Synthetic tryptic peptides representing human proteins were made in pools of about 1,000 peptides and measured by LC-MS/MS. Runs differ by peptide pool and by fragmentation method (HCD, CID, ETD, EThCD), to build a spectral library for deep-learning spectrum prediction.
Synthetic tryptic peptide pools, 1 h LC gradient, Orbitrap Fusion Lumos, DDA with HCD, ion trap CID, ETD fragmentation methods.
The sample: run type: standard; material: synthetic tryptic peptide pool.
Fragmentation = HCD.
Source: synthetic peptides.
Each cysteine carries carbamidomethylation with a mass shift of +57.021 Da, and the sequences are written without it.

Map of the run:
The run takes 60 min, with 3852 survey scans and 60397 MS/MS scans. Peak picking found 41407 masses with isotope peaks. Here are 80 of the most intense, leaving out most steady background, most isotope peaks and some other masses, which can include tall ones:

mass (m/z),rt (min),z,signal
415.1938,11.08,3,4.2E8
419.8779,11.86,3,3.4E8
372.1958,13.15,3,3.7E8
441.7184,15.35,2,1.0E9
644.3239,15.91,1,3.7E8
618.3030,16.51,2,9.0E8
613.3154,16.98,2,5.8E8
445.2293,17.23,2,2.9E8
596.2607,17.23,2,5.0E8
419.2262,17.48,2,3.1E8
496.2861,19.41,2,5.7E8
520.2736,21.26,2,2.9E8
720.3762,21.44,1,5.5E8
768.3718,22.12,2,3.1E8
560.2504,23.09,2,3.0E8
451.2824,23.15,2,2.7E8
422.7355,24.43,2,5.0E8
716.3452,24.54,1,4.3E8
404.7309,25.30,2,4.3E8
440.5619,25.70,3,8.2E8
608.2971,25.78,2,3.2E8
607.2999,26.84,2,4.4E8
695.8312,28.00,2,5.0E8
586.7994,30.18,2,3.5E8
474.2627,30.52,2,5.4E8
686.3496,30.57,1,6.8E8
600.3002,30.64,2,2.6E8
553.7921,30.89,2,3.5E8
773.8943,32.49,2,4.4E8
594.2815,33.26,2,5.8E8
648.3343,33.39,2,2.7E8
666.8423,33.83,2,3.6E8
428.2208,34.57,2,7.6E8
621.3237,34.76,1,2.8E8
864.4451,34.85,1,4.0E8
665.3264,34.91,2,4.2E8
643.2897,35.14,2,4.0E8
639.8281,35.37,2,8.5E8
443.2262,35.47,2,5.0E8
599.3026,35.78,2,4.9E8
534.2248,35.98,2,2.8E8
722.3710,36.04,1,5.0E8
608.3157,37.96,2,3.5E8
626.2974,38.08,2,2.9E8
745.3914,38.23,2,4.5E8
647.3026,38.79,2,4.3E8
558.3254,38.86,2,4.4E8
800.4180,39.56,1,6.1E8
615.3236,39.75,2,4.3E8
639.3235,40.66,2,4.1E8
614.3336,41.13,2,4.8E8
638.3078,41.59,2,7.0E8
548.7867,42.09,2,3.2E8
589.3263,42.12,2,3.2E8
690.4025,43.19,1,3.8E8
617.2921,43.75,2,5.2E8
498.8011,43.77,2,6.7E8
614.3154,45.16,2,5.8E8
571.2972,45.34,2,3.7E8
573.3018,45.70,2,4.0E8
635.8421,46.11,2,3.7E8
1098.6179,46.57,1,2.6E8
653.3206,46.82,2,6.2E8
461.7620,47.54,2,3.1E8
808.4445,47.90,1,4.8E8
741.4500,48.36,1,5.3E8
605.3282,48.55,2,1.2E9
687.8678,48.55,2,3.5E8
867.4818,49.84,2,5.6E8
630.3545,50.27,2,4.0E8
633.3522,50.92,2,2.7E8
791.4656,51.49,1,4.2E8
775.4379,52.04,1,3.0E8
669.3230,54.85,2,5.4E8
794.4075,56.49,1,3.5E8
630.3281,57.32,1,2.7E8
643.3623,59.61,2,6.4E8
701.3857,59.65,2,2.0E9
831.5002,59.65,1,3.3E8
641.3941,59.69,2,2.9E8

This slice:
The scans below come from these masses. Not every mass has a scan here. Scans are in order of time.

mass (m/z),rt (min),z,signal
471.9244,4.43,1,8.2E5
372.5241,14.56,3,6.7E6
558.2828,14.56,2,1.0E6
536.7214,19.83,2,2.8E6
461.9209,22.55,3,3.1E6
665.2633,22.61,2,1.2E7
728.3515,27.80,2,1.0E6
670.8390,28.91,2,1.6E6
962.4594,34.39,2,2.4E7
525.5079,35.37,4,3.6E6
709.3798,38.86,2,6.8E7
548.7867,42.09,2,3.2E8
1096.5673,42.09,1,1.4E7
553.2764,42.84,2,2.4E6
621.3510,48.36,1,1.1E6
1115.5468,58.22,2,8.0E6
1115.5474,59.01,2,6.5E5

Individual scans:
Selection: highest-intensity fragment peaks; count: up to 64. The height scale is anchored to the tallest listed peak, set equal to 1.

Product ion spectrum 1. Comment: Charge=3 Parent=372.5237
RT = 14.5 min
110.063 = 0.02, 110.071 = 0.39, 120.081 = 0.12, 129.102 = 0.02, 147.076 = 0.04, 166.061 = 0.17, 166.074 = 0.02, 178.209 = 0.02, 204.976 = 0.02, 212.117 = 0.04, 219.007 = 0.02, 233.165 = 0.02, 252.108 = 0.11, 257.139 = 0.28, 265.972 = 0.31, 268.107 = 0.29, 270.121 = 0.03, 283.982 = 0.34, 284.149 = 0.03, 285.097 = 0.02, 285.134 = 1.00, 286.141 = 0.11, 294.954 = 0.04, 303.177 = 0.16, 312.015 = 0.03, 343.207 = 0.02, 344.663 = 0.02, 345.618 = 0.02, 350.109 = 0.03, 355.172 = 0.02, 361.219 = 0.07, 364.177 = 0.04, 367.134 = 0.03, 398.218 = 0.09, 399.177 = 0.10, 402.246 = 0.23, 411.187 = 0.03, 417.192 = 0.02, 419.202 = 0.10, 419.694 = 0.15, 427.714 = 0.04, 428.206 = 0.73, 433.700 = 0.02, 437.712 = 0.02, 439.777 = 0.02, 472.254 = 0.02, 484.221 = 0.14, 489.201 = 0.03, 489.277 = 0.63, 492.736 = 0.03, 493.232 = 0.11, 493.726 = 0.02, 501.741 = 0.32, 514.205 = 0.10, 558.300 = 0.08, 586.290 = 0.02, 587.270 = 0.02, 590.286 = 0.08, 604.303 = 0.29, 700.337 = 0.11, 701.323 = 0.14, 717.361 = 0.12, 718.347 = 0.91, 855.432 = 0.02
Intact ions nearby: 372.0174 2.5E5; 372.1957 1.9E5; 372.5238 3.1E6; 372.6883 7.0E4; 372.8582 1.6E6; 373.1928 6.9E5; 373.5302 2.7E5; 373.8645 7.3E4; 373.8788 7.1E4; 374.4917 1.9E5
Explained peaks:
internal FH: 285.134
y6: 718.347
y7^2+: 428.206
y4: 489.277
Imm-H: 110.071
y8^2+: 501.741
y5: 604.303
internal FH-CO: 257.139
y3: 402.246
y2: 303.177
y7-NH3^2+: 419.694
y6-NH3: 701.323
Imm-F: 120.081
internal HN: 252.108
y6-H2O: 700.337
y8-NH3^2+: 493.232
internal FHNN[Deamidated]: 514.205
internal FHN: 399.177
y7-H2O^2+: 419.202
b3: 398.218
y1: 147.076
y8-H2O^2+: 492.736
internal HNN[Deamidated]: 367.134
y4-NH3: 472.254
internal SVR: 343.207
a2: 233.165
y5-H2O: 586.290
Peptide call: IFHNN[Deamidated]SVRQ [99%]

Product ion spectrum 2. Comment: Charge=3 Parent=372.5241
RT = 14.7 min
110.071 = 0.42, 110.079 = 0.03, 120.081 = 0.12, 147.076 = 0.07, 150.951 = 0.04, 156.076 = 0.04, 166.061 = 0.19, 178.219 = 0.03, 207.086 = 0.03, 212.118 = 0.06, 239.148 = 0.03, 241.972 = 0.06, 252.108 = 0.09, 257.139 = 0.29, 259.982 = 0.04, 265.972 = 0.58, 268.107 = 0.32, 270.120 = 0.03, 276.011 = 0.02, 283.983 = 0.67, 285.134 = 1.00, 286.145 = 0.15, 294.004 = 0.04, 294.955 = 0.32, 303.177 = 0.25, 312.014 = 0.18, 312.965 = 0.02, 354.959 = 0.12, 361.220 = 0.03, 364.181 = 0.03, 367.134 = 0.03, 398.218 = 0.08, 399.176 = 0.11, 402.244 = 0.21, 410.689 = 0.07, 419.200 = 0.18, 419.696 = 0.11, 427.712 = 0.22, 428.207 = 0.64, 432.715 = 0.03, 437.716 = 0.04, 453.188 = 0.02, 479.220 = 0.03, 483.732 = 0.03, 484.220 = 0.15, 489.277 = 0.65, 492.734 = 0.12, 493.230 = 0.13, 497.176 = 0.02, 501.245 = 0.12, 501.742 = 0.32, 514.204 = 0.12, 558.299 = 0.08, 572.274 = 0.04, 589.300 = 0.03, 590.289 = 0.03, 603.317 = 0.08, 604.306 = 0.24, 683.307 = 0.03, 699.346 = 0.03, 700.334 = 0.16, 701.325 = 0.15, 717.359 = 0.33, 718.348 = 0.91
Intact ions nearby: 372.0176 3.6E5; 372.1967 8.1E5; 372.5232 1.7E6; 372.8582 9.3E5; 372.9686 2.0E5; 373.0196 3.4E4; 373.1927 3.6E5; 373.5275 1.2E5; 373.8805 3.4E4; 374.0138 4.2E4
Same precursor as scan 1 and at about the same time. The peaks in common include scan 1's y1, y2, y3, y4, y5, y6, y7^2+ and y8^2+.
Explained peaks:
internal FH: 285.134
y6: 718.348
y4: 489.277
y7^2+: 428.207
Imm-H: 110.071
y8^2+: 501.742
internal FH-CO: 257.139
y2: 303.177
y5: 604.306
y3: 402.244
y7-H2O^2+: 419.200
y6-H2O: 700.334
y6-NH3: 701.325
y8-NH3^2+: 493.230
internal FHNN[Deamidated]: 514.204
Imm-F: 120.081
y8-H2O^2+: 492.734
y7-NH3^2+: 419.696
internal FHN: 399.176
internal HN: 252.108
b3: 398.218
y1: 147.076
internal HNN[Deamidated]: 367.134
Peptide call: IFHNN[Deamidated]SVRQ [75%] or IFHN[Deamidated]NSVRQ [25%]
The fragments leave the site open.

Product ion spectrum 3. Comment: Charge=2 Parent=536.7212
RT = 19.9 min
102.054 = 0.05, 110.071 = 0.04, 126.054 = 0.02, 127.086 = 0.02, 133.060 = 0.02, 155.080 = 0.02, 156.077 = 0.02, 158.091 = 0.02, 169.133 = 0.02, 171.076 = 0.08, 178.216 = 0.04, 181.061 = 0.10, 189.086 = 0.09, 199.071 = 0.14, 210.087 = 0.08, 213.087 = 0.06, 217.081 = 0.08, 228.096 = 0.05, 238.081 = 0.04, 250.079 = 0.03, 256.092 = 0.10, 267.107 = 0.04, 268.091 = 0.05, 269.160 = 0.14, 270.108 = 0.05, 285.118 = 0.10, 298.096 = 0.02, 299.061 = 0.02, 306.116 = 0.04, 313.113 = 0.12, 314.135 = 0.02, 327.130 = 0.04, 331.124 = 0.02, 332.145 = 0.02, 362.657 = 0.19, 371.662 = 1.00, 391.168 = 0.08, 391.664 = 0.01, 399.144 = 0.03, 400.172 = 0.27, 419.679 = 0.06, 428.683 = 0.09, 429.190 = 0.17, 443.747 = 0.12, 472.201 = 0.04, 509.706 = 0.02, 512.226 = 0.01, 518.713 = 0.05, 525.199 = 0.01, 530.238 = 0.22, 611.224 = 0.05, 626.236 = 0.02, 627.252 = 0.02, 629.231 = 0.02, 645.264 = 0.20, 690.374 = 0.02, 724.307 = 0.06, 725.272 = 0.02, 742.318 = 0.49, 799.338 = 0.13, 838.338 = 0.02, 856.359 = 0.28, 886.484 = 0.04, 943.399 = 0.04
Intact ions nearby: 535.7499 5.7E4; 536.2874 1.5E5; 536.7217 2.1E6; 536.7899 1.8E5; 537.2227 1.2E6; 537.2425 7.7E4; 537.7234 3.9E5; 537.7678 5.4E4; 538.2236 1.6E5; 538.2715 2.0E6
Explained peaks:
y6^2+: 371.662
y6: 742.318
y8: 856.359
y7^2+: 400.172
y4: 530.238
y5: 645.264
y6-H2O^2+: 362.657
y3: 429.190
y2: 269.160
b2-H2O: 199.071
y7: 799.338
b4-H2O: 313.113
b3-H2O: 256.092
a2: 189.086
y8^2+: 428.683
b2: 217.081
y7-H2O^2+: 391.168
internal PD: 213.087
y8-H2O^2+: 419.679
y6-H2O: 724.307
internal PDTCH: 611.224
a1: 102.054
internal GPD: 270.108
internal GGPD: 327.130
y9: 943.399
y9^2+: 472.201
Imm-H: 110.071
internal TCH: 399.144
internal GP-CO: 127.086
y5-H2O: 627.252
internal GP: 155.080
internal PDT: 314.135
b7-H2O: 626.236
internal CH: 298.096
b4: 331.124
y4-H2O: 512.226
Peptide call: ESGGPDTCHL [99%]

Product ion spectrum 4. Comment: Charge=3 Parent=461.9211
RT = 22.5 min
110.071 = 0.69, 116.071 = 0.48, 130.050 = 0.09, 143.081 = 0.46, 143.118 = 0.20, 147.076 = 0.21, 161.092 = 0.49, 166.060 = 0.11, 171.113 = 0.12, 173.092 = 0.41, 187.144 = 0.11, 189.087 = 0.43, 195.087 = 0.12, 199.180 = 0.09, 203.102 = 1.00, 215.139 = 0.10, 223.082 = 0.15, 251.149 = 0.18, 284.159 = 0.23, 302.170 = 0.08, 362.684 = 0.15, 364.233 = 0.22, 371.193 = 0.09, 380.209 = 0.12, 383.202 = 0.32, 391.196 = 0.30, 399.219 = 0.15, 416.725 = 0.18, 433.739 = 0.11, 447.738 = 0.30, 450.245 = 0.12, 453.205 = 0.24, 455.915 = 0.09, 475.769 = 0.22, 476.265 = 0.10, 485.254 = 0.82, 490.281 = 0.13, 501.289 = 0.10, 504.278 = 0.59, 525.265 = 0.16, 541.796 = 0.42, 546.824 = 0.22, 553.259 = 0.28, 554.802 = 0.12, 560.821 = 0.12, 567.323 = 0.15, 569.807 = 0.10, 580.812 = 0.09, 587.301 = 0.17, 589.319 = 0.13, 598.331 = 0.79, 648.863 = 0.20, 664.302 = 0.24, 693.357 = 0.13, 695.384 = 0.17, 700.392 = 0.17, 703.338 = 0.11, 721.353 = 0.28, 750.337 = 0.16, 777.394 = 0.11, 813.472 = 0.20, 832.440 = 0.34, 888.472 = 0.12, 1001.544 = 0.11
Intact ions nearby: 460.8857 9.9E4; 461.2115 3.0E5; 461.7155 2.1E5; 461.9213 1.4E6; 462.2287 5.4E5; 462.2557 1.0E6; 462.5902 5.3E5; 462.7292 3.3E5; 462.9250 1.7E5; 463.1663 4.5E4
Explained peaks:
y9^2+: 485.254
Imm-H: 110.071
a2: 161.092
b2: 189.087
y10^2+: 541.796
y8: 832.440
y4: 383.202
b3-H2O: 284.159
internal LIH: 364.233
y12^2+: 648.863
y8^2+: 416.725
y7: 695.384
y6: 567.323
b11-H2O^2+: 589.319
b8: 888.472
internal HQAI: 450.245
y2-H2O: 171.113
b9: 1001.544
b10^2+: 569.807
internal LIHH: 501.289
parent-H2O^3+: 455.915
b3: 302.170
Peptide call: STLIHHQAIHGIG [99%]

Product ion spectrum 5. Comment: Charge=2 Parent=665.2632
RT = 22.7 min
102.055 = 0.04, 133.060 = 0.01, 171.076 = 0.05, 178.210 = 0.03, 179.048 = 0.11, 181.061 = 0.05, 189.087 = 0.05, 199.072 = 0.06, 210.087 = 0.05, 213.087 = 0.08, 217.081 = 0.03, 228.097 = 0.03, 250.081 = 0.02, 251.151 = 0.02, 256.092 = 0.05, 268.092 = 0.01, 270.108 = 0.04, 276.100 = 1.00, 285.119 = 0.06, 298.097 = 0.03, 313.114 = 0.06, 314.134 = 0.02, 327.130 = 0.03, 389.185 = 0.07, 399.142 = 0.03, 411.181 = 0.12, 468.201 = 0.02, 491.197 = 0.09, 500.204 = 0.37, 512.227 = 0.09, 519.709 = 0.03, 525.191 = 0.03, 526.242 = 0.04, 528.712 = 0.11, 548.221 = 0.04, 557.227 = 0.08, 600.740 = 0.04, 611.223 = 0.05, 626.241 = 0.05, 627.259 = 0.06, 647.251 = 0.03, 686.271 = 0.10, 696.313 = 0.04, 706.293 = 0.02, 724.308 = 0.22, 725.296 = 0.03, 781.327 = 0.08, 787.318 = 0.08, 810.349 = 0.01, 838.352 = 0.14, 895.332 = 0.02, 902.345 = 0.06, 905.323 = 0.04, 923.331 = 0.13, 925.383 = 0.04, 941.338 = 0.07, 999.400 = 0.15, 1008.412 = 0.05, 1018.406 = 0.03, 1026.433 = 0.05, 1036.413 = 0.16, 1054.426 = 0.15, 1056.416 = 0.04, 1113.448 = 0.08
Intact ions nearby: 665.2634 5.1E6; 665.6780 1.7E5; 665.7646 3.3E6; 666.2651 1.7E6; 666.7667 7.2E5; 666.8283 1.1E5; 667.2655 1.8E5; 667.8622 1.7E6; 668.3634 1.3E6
Compared with scan 3, this peptide measures about 257.08 Da heavier. Recurring here: that scan's b2. Shifted by that mass: scan 3's y2 to 526.242 (y4 here), y3 to 686.271 (y5 here), y4 to 787.318 (y6 here), y5 to 902.345 (y7 here), y6 to 999.400 (y8 here).
Explained peaks:
y2: 276.100
y8^2+: 500.204
internal PDTCHL: 724.308
b10-H2O: 1036.413
b10: 1054.426
y8: 999.400
b9-H2O: 923.331
internal CHL: 411.181
y1: 179.048
y9^2+: 528.712
y5: 686.271
y8-H2O^2+: 491.197
internal TCHL: 512.227
y6: 787.318
y10: 1113.448
internal PD: 213.087
y10^2+: 557.227
b9: 941.338
y3: 389.185
y7: 902.345
b4-H2O: 313.114
b2-H2O: 199.072
a10: 1026.433
b3-H2O: 256.092
internal PDTCH: 611.223
b7-H2O: 626.241
a2: 189.087
y4: 526.242
y9: 1056.416
y11^2+: 600.740
y10-H2O^2+: 548.221
a1: 102.055
internal GPD: 270.108
internal GGPD: 327.130
internal CH: 298.097
y9-H2O^2+: 519.709
b6-H2O: 525.191
b2: 217.081
internal TCH: 399.142
internal HL: 251.151
internal PDT: 314.134
Peptide call: ESGGPDTCHLPC [99%]

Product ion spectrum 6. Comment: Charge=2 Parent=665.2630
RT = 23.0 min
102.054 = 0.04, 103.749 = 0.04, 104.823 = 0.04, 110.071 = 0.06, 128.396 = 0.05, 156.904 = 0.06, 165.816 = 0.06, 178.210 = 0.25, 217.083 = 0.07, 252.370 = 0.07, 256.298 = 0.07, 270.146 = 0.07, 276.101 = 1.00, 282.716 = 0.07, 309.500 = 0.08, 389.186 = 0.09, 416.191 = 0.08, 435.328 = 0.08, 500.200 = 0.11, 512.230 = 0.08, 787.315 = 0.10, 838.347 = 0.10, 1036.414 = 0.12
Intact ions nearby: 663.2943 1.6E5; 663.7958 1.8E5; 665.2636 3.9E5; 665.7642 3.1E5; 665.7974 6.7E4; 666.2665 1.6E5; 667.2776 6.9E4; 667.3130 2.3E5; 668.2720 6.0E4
The same precursor as scan 5 and at about the same time. Recurring here: scan 5's b2, y2, y3, y6 and y8^2+.
Explained peaks:
y2: 276.101
b10-H2O: 1036.414
y8^2+: 500.200
y6: 787.315
y3: 389.186
internal TCHL: 512.230
b2: 217.083
Imm-H: 110.071
a1: 102.054
Peptide call: ESGGPDTCHLPC [90%]

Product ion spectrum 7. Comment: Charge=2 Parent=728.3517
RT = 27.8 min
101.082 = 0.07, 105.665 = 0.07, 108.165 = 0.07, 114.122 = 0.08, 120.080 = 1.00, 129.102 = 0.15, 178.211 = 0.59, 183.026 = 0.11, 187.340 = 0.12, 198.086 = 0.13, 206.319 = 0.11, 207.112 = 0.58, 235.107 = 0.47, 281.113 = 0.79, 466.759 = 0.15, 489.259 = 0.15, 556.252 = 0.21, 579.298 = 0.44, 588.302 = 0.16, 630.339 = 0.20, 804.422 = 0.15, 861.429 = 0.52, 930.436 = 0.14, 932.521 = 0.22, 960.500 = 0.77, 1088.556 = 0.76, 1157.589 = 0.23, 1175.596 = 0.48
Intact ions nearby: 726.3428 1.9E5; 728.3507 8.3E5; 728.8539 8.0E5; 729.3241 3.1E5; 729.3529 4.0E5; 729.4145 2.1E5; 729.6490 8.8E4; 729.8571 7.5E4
Explained peaks:
Imm-F: 120.080
y2: 281.113
b10: 960.500
b11: 1088.556
internal SF-CO: 207.112
b9: 861.429
b12: 1175.596
internal SF: 235.107
b12-H2O^2+: 579.298
b12-H2O: 1157.589
b6: 630.339
b12^2+: 588.302
b8: 804.422
Peptide call: KVSDVTSSGVQSFD [90%]

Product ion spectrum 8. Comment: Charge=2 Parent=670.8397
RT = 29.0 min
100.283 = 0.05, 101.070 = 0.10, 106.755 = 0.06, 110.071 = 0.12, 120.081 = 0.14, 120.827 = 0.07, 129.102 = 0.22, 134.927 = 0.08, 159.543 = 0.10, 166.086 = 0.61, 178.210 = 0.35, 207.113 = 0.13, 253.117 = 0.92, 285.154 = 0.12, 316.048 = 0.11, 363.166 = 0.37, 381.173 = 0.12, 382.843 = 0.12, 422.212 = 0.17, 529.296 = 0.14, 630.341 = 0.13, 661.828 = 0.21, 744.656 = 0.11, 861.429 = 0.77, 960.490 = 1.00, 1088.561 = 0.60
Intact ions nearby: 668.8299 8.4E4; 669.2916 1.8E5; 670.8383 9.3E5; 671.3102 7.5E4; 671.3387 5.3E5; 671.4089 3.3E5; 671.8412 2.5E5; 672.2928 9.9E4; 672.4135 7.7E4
Relative to scan 7, this peptide measures about 115.02 Da lighter. Shared peaks include that scan's b6, b9, b10 and b11. Moved by the same mass: that scan's y2 to 166.086 (y1 here).
Explained peaks:
b10: 960.490
y2: 253.117
b9: 861.429
y1: 166.086
b11: 1088.561
y3-H2O: 363.166
parent-H2O^2+: 661.828
b9-H2O^2+: 422.212
Imm-F: 120.081
b5: 529.296
b6: 630.341
y3: 381.173
internal GVQ: 285.154
Imm-Q: 101.070
Peptide call: KVSDVTSSGVQSF [99%]

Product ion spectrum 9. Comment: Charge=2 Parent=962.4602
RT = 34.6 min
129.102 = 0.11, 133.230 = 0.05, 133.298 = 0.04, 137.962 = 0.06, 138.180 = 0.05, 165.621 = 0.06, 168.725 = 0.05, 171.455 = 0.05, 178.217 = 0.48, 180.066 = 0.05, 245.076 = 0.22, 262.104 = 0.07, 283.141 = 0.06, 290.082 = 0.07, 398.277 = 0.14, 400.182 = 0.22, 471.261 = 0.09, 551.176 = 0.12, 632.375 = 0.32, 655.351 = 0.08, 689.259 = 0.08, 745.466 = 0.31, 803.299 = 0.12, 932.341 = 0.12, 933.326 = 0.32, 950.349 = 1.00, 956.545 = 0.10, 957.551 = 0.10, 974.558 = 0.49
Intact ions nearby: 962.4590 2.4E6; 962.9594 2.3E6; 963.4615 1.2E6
Explained peaks:
y8: 950.349
b9: 974.558
b6: 632.375
y8-NH3: 933.326
b7: 745.466
y2-NH3: 245.076
internal PSNT: 400.182
b4: 398.277
y4: 551.176
y8-H2O: 932.341
a2: 129.102
b9-NH3: 957.551
b9-H2O: 956.545
internal PSNTCE: 689.259
internal CE: 290.082
y2: 262.104
Peptide call: VGKLSFITQPSNTCENE [90%]

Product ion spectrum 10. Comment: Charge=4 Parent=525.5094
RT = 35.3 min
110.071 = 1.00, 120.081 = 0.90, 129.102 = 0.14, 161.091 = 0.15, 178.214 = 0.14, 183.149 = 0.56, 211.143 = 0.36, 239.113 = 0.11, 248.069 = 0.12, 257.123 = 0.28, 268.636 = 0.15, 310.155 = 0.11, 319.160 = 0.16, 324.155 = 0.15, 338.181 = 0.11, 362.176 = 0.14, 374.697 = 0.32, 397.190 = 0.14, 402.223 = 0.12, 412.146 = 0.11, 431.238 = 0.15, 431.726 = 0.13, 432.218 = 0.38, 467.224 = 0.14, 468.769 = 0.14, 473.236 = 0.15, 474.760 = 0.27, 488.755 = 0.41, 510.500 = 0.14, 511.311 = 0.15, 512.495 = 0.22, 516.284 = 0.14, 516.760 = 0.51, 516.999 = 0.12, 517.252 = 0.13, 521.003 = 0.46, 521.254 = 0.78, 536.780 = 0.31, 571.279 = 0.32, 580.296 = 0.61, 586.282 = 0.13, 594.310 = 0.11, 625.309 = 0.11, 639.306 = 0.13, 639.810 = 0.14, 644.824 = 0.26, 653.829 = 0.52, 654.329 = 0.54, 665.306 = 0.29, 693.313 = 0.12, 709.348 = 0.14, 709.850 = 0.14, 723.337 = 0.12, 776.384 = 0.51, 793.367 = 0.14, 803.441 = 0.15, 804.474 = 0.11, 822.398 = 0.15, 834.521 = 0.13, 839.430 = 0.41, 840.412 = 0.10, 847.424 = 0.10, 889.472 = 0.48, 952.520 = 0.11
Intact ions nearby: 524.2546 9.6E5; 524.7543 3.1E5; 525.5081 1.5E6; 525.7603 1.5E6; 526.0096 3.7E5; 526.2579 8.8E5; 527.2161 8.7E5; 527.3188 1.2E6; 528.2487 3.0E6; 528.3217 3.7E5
Explained peaks:
Imm-H: 110.071
Imm-F: 120.081
parent-NH3^4+: 521.254
y10^2+: 580.296
y11^2+ isotope: 654.329
y11^2+: 653.829
parent-H2O^4+: 521.003
y9^2+: 536.780
b6: 665.306
y11-H2O^2+: 644.824
b6-H2O^2+: 324.155
y7: 822.398
y12-NH3^2+ isotope: 709.850
y4-H2O: 467.224
y12-NH3^2+: 709.348
b7: 793.367
b7^2+: 397.190
b11^2+ isotope: 639.810
b11^2+: 639.306
y3-H2O: 338.181
Peptide call: CGKAFTQFSHLTVHESIH [85%] or another sequence or form [15%]

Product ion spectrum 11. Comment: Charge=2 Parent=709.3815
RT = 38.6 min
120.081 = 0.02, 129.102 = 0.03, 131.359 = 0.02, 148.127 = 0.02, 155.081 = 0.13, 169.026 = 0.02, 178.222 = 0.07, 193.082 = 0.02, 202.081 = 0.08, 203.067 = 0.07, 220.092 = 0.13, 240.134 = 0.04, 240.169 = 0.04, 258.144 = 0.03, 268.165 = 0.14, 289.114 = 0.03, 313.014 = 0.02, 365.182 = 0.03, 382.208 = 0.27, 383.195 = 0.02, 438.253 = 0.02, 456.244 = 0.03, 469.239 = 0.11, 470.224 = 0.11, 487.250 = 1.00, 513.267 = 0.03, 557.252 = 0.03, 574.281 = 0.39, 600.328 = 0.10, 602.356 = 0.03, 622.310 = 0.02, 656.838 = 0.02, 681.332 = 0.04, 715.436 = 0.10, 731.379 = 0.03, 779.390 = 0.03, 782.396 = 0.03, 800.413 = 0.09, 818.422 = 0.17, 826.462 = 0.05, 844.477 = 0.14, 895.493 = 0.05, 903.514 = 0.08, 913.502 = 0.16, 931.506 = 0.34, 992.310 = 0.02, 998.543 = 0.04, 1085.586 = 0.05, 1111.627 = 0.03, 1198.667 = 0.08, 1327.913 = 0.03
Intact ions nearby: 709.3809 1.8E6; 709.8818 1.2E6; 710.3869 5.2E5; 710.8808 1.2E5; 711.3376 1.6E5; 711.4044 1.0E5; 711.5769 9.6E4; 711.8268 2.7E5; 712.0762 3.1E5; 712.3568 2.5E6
Explained peaks:
y5: 487.250
b9: 931.506
internal PGIN: 382.208
b8: 818.422
b9-H2O: 913.502
internal IPG: 268.165
internal PG: 155.081
y2: 220.092
y5-NH3: 470.224
y5-H2O: 469.239
y6: 600.328
b8-H2O: 800.413
y2-H2O: 202.081
a9: 903.514
b12: 1198.667
y2-NH3: 203.067
b11: 1085.586
internal EK-H2O: 240.134
internal EK: 258.144
b5-H2O: 513.267
Peptide call: SEKSVSSIIPGINS [90%]

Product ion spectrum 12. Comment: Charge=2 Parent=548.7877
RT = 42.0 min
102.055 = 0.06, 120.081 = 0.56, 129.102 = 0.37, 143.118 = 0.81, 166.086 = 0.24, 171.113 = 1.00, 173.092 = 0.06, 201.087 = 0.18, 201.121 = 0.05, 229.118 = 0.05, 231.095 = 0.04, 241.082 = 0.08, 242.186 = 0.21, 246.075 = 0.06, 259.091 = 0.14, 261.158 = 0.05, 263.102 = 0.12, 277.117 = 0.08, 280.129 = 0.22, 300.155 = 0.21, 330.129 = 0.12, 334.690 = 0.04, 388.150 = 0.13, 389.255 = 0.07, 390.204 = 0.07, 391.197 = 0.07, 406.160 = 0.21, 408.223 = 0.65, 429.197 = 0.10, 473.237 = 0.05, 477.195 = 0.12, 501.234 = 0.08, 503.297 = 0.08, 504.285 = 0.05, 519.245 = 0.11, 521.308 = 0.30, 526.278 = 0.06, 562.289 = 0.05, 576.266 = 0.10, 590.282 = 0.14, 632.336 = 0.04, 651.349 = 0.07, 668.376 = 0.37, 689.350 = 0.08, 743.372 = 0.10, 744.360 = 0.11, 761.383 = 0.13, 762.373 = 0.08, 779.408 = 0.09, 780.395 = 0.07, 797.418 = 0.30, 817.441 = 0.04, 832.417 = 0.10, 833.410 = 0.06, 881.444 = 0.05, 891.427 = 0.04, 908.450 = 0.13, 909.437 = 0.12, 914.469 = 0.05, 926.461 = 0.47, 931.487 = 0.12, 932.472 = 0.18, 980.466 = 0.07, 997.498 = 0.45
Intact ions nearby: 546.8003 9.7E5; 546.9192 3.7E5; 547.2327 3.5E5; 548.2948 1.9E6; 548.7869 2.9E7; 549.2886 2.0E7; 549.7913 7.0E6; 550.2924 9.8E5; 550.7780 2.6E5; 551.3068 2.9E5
Explained peaks:
b2: 171.113
a2: 143.118
y3: 408.223
Imm-F: 120.081
y7: 926.461
y8: 997.498
y5: 668.376
y4: 521.308
y6: 797.418
y1: 166.086
y2: 280.129
internal EEF: 406.160
b3: 300.155
internal LK: 242.186
internal AE: 201.087
internal EE: 259.091
internal EEF-H2O: 388.150
y7-H2O: 908.450
y2-NH3: 263.102
internal AEE: 330.129
y7-NH3: 909.437
internal AEEF: 477.195
b8: 931.487
internal EEFL: 519.245
b4: 429.197
b5: 576.266
y6-H2O: 779.408
internal EE-H2O: 241.082
b6: 689.350
internal EF: 277.117
y4-H2O: 503.297
y3-NH3: 391.197
y8-NH3: 980.466
y6-NH3: 780.395
internal FLK: 389.255
y6-H2O^2+: 390.204
y5-NH3: 651.349
internal AE-CO: 173.092
Imm-E: 102.055
y4^2+: 261.158
y4-NH3: 504.285
b8-NH3: 914.469
b7: 817.441
internal EE-CO: 231.095
y5^2+: 334.690
Peptide call: VAEEFLKNF [99%]

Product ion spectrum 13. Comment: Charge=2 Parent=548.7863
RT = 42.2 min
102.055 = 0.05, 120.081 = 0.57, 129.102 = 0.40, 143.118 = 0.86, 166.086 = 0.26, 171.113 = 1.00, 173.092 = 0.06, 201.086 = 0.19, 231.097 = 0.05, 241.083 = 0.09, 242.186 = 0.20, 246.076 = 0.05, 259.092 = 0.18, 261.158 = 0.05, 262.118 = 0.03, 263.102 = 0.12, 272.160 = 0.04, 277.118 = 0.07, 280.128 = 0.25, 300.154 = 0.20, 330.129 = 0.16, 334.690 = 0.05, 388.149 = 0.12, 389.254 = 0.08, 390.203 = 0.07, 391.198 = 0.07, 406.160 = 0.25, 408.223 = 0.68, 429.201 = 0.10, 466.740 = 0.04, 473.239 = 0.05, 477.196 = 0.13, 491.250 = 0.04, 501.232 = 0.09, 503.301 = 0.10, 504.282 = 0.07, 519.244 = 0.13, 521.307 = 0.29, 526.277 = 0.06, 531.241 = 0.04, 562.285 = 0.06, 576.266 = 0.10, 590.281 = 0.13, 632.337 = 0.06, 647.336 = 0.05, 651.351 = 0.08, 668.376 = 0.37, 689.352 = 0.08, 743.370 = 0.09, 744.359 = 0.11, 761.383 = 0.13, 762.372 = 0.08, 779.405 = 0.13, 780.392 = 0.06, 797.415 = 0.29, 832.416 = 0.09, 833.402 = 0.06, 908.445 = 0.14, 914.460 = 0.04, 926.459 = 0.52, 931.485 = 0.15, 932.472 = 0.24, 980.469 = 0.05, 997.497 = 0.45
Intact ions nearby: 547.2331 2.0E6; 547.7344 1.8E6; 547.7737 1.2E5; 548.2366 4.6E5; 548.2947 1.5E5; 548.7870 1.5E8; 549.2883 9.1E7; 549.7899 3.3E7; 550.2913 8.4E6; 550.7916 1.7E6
Same precursor as scan 12 and at about the same time. Recurring here: scan 12's y3, y4, y4^2+, y5, y5^2+, y6, y7 and y8.
Explained peaks:
b2: 171.113
a2: 143.118
y3: 408.223
Imm-F: 120.081
y7: 926.459
y8: 997.497
y5: 668.376
y4: 521.307
y6: 797.415
y1: 166.086
y2: 280.128
internal EEF: 406.160
b3: 300.154
internal LK: 242.186
internal AE: 201.086
internal EE: 259.092
internal AEE: 330.129
b8: 931.485
y7-H2O: 908.445
internal AEEF: 477.196
internal EEFL: 519.244
y6-H2O: 779.405
y2-NH3: 263.102
internal EEF-H2O: 388.149
b5: 576.266
b4: 429.201
internal EE-H2O: 241.083
b6: 689.352
y5-NH3: 651.351
internal FLK: 389.254
y6-H2O^2+: 390.203
y3-NH3: 391.198
internal EF: 277.118
y4-NH3: 504.282
y6-NH3: 780.392
internal AE-CO: 173.092
Imm-E: 102.055
internal EE-CO: 231.097
y8-NH3: 980.469
y4^2+: 261.158
y5^2+: 334.690
b8-NH3: 914.460
a3: 272.160
y2-H2O: 262.118
Peptide call: VAEEFLKNF [99%]

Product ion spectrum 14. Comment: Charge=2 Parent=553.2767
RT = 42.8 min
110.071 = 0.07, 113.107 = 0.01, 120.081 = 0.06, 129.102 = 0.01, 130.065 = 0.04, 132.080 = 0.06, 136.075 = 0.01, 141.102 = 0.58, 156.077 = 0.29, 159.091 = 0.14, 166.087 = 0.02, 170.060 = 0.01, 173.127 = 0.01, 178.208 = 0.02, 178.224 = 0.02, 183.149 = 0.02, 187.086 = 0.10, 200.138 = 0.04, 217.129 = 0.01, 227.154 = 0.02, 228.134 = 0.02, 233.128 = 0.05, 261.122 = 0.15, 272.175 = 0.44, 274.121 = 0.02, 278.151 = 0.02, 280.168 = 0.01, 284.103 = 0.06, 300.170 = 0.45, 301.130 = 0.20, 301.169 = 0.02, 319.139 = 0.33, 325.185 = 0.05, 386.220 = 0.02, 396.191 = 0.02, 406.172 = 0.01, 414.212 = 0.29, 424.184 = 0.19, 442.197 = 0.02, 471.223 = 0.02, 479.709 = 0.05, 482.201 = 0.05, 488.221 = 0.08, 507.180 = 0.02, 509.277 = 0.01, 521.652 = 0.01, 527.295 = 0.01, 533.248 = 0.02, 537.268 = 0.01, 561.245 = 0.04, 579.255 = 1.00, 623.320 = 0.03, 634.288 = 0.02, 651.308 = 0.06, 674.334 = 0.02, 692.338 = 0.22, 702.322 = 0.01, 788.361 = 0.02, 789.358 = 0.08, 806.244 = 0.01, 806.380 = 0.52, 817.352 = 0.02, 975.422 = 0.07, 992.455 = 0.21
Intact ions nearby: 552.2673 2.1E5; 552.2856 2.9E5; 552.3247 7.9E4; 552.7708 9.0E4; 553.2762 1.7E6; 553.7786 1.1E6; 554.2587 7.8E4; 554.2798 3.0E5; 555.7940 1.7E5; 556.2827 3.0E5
Explained peaks:
y4: 579.255
y6: 806.380
b2: 300.170
a2: 272.175
y2: 319.139
b3: 414.212
y1: 156.077
y5: 692.338
y7: 992.455
y2-H2O: 301.130
internal PYY: 424.184
internal PY: 261.122
Imm-W: 159.091
y7-NH3^2+: 488.221
y6-NH3: 789.358
Imm-H: 110.071
y3: 482.201
internal NLP: 325.185
internal PY-CO: 233.128
y4-H2O: 561.245
internal NL-CO: 200.138
a3: 386.220
internal NL: 228.134
internal LPYY: 537.268
Imm-Y: 136.075
b4: 527.295
Peptide call: IWNLPYYH [99%]

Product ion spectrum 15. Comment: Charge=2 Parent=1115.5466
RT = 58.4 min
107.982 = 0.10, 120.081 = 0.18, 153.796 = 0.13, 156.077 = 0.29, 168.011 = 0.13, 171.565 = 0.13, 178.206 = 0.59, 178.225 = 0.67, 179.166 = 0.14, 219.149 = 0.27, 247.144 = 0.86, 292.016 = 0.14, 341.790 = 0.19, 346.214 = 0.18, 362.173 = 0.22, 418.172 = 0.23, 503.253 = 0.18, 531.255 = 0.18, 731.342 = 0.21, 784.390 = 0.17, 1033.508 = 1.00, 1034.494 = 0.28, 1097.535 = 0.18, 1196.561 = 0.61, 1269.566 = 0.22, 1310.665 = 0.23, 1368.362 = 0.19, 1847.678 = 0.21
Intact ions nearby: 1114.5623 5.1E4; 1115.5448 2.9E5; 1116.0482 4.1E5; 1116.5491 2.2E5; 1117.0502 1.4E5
Explained peaks:
y8: 1033.508
b2: 247.144
y9: 1196.561
y1: 156.077
a2: 219.149
y3: 418.172
internal VFD: 362.173
b3: 346.214
internal IYPE: 503.253
Imm-F: 120.081
y4: 531.255
Peptide call: FVVFDANQIYPEYLIDFH [90%]

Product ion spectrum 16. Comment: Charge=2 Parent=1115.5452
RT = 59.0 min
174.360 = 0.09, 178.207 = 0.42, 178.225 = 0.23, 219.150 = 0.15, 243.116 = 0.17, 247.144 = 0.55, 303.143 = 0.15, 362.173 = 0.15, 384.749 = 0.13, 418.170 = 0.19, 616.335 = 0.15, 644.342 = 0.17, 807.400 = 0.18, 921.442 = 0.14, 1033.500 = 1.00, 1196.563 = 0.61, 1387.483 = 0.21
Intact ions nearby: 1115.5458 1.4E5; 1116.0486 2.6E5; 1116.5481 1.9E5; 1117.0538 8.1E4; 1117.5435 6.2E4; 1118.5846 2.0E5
Same precursor as scan 15. Shared peaks include scan 15's b2, y3, y8 and y9.
Explained peaks:
y8: 1033.500
y9: 1196.563
b2: 247.144
y3: 418.170
y6: 807.400
y5: 644.342
internal VFD: 362.173
a2: 219.150
internal PEYLI: 616.335
y2: 303.143
b8: 921.442
Peptide call: FVVFDANQIYPEYLIDFH [90%]

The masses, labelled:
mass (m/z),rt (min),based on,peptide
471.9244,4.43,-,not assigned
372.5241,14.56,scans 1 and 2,IFHNN[Deamidated]SVRQ
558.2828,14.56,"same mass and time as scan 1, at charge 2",IFHNN[Deamidated]SVRQ
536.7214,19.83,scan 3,ESGGPDTCHL
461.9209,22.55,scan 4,STLIHHQAIHGIG
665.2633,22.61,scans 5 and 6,ESGGPDTCHLPC
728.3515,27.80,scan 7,KVSDVTSSGVQSFD
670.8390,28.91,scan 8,KVSDVTSSGVQSF
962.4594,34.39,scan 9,VGKLSFITQPSNTCENE
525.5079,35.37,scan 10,CGKAFTQFSHLTVHESIH
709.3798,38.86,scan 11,SEKSVSSIIPGINS
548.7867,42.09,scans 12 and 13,VAEEFLKNF
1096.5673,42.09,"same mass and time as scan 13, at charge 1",VAEEFLKNF
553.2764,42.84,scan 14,IWNLPYYH
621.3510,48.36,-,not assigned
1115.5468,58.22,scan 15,FVVFDANQIYPEYLIDFH
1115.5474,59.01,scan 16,FVVFDANQIYPEYLIDFH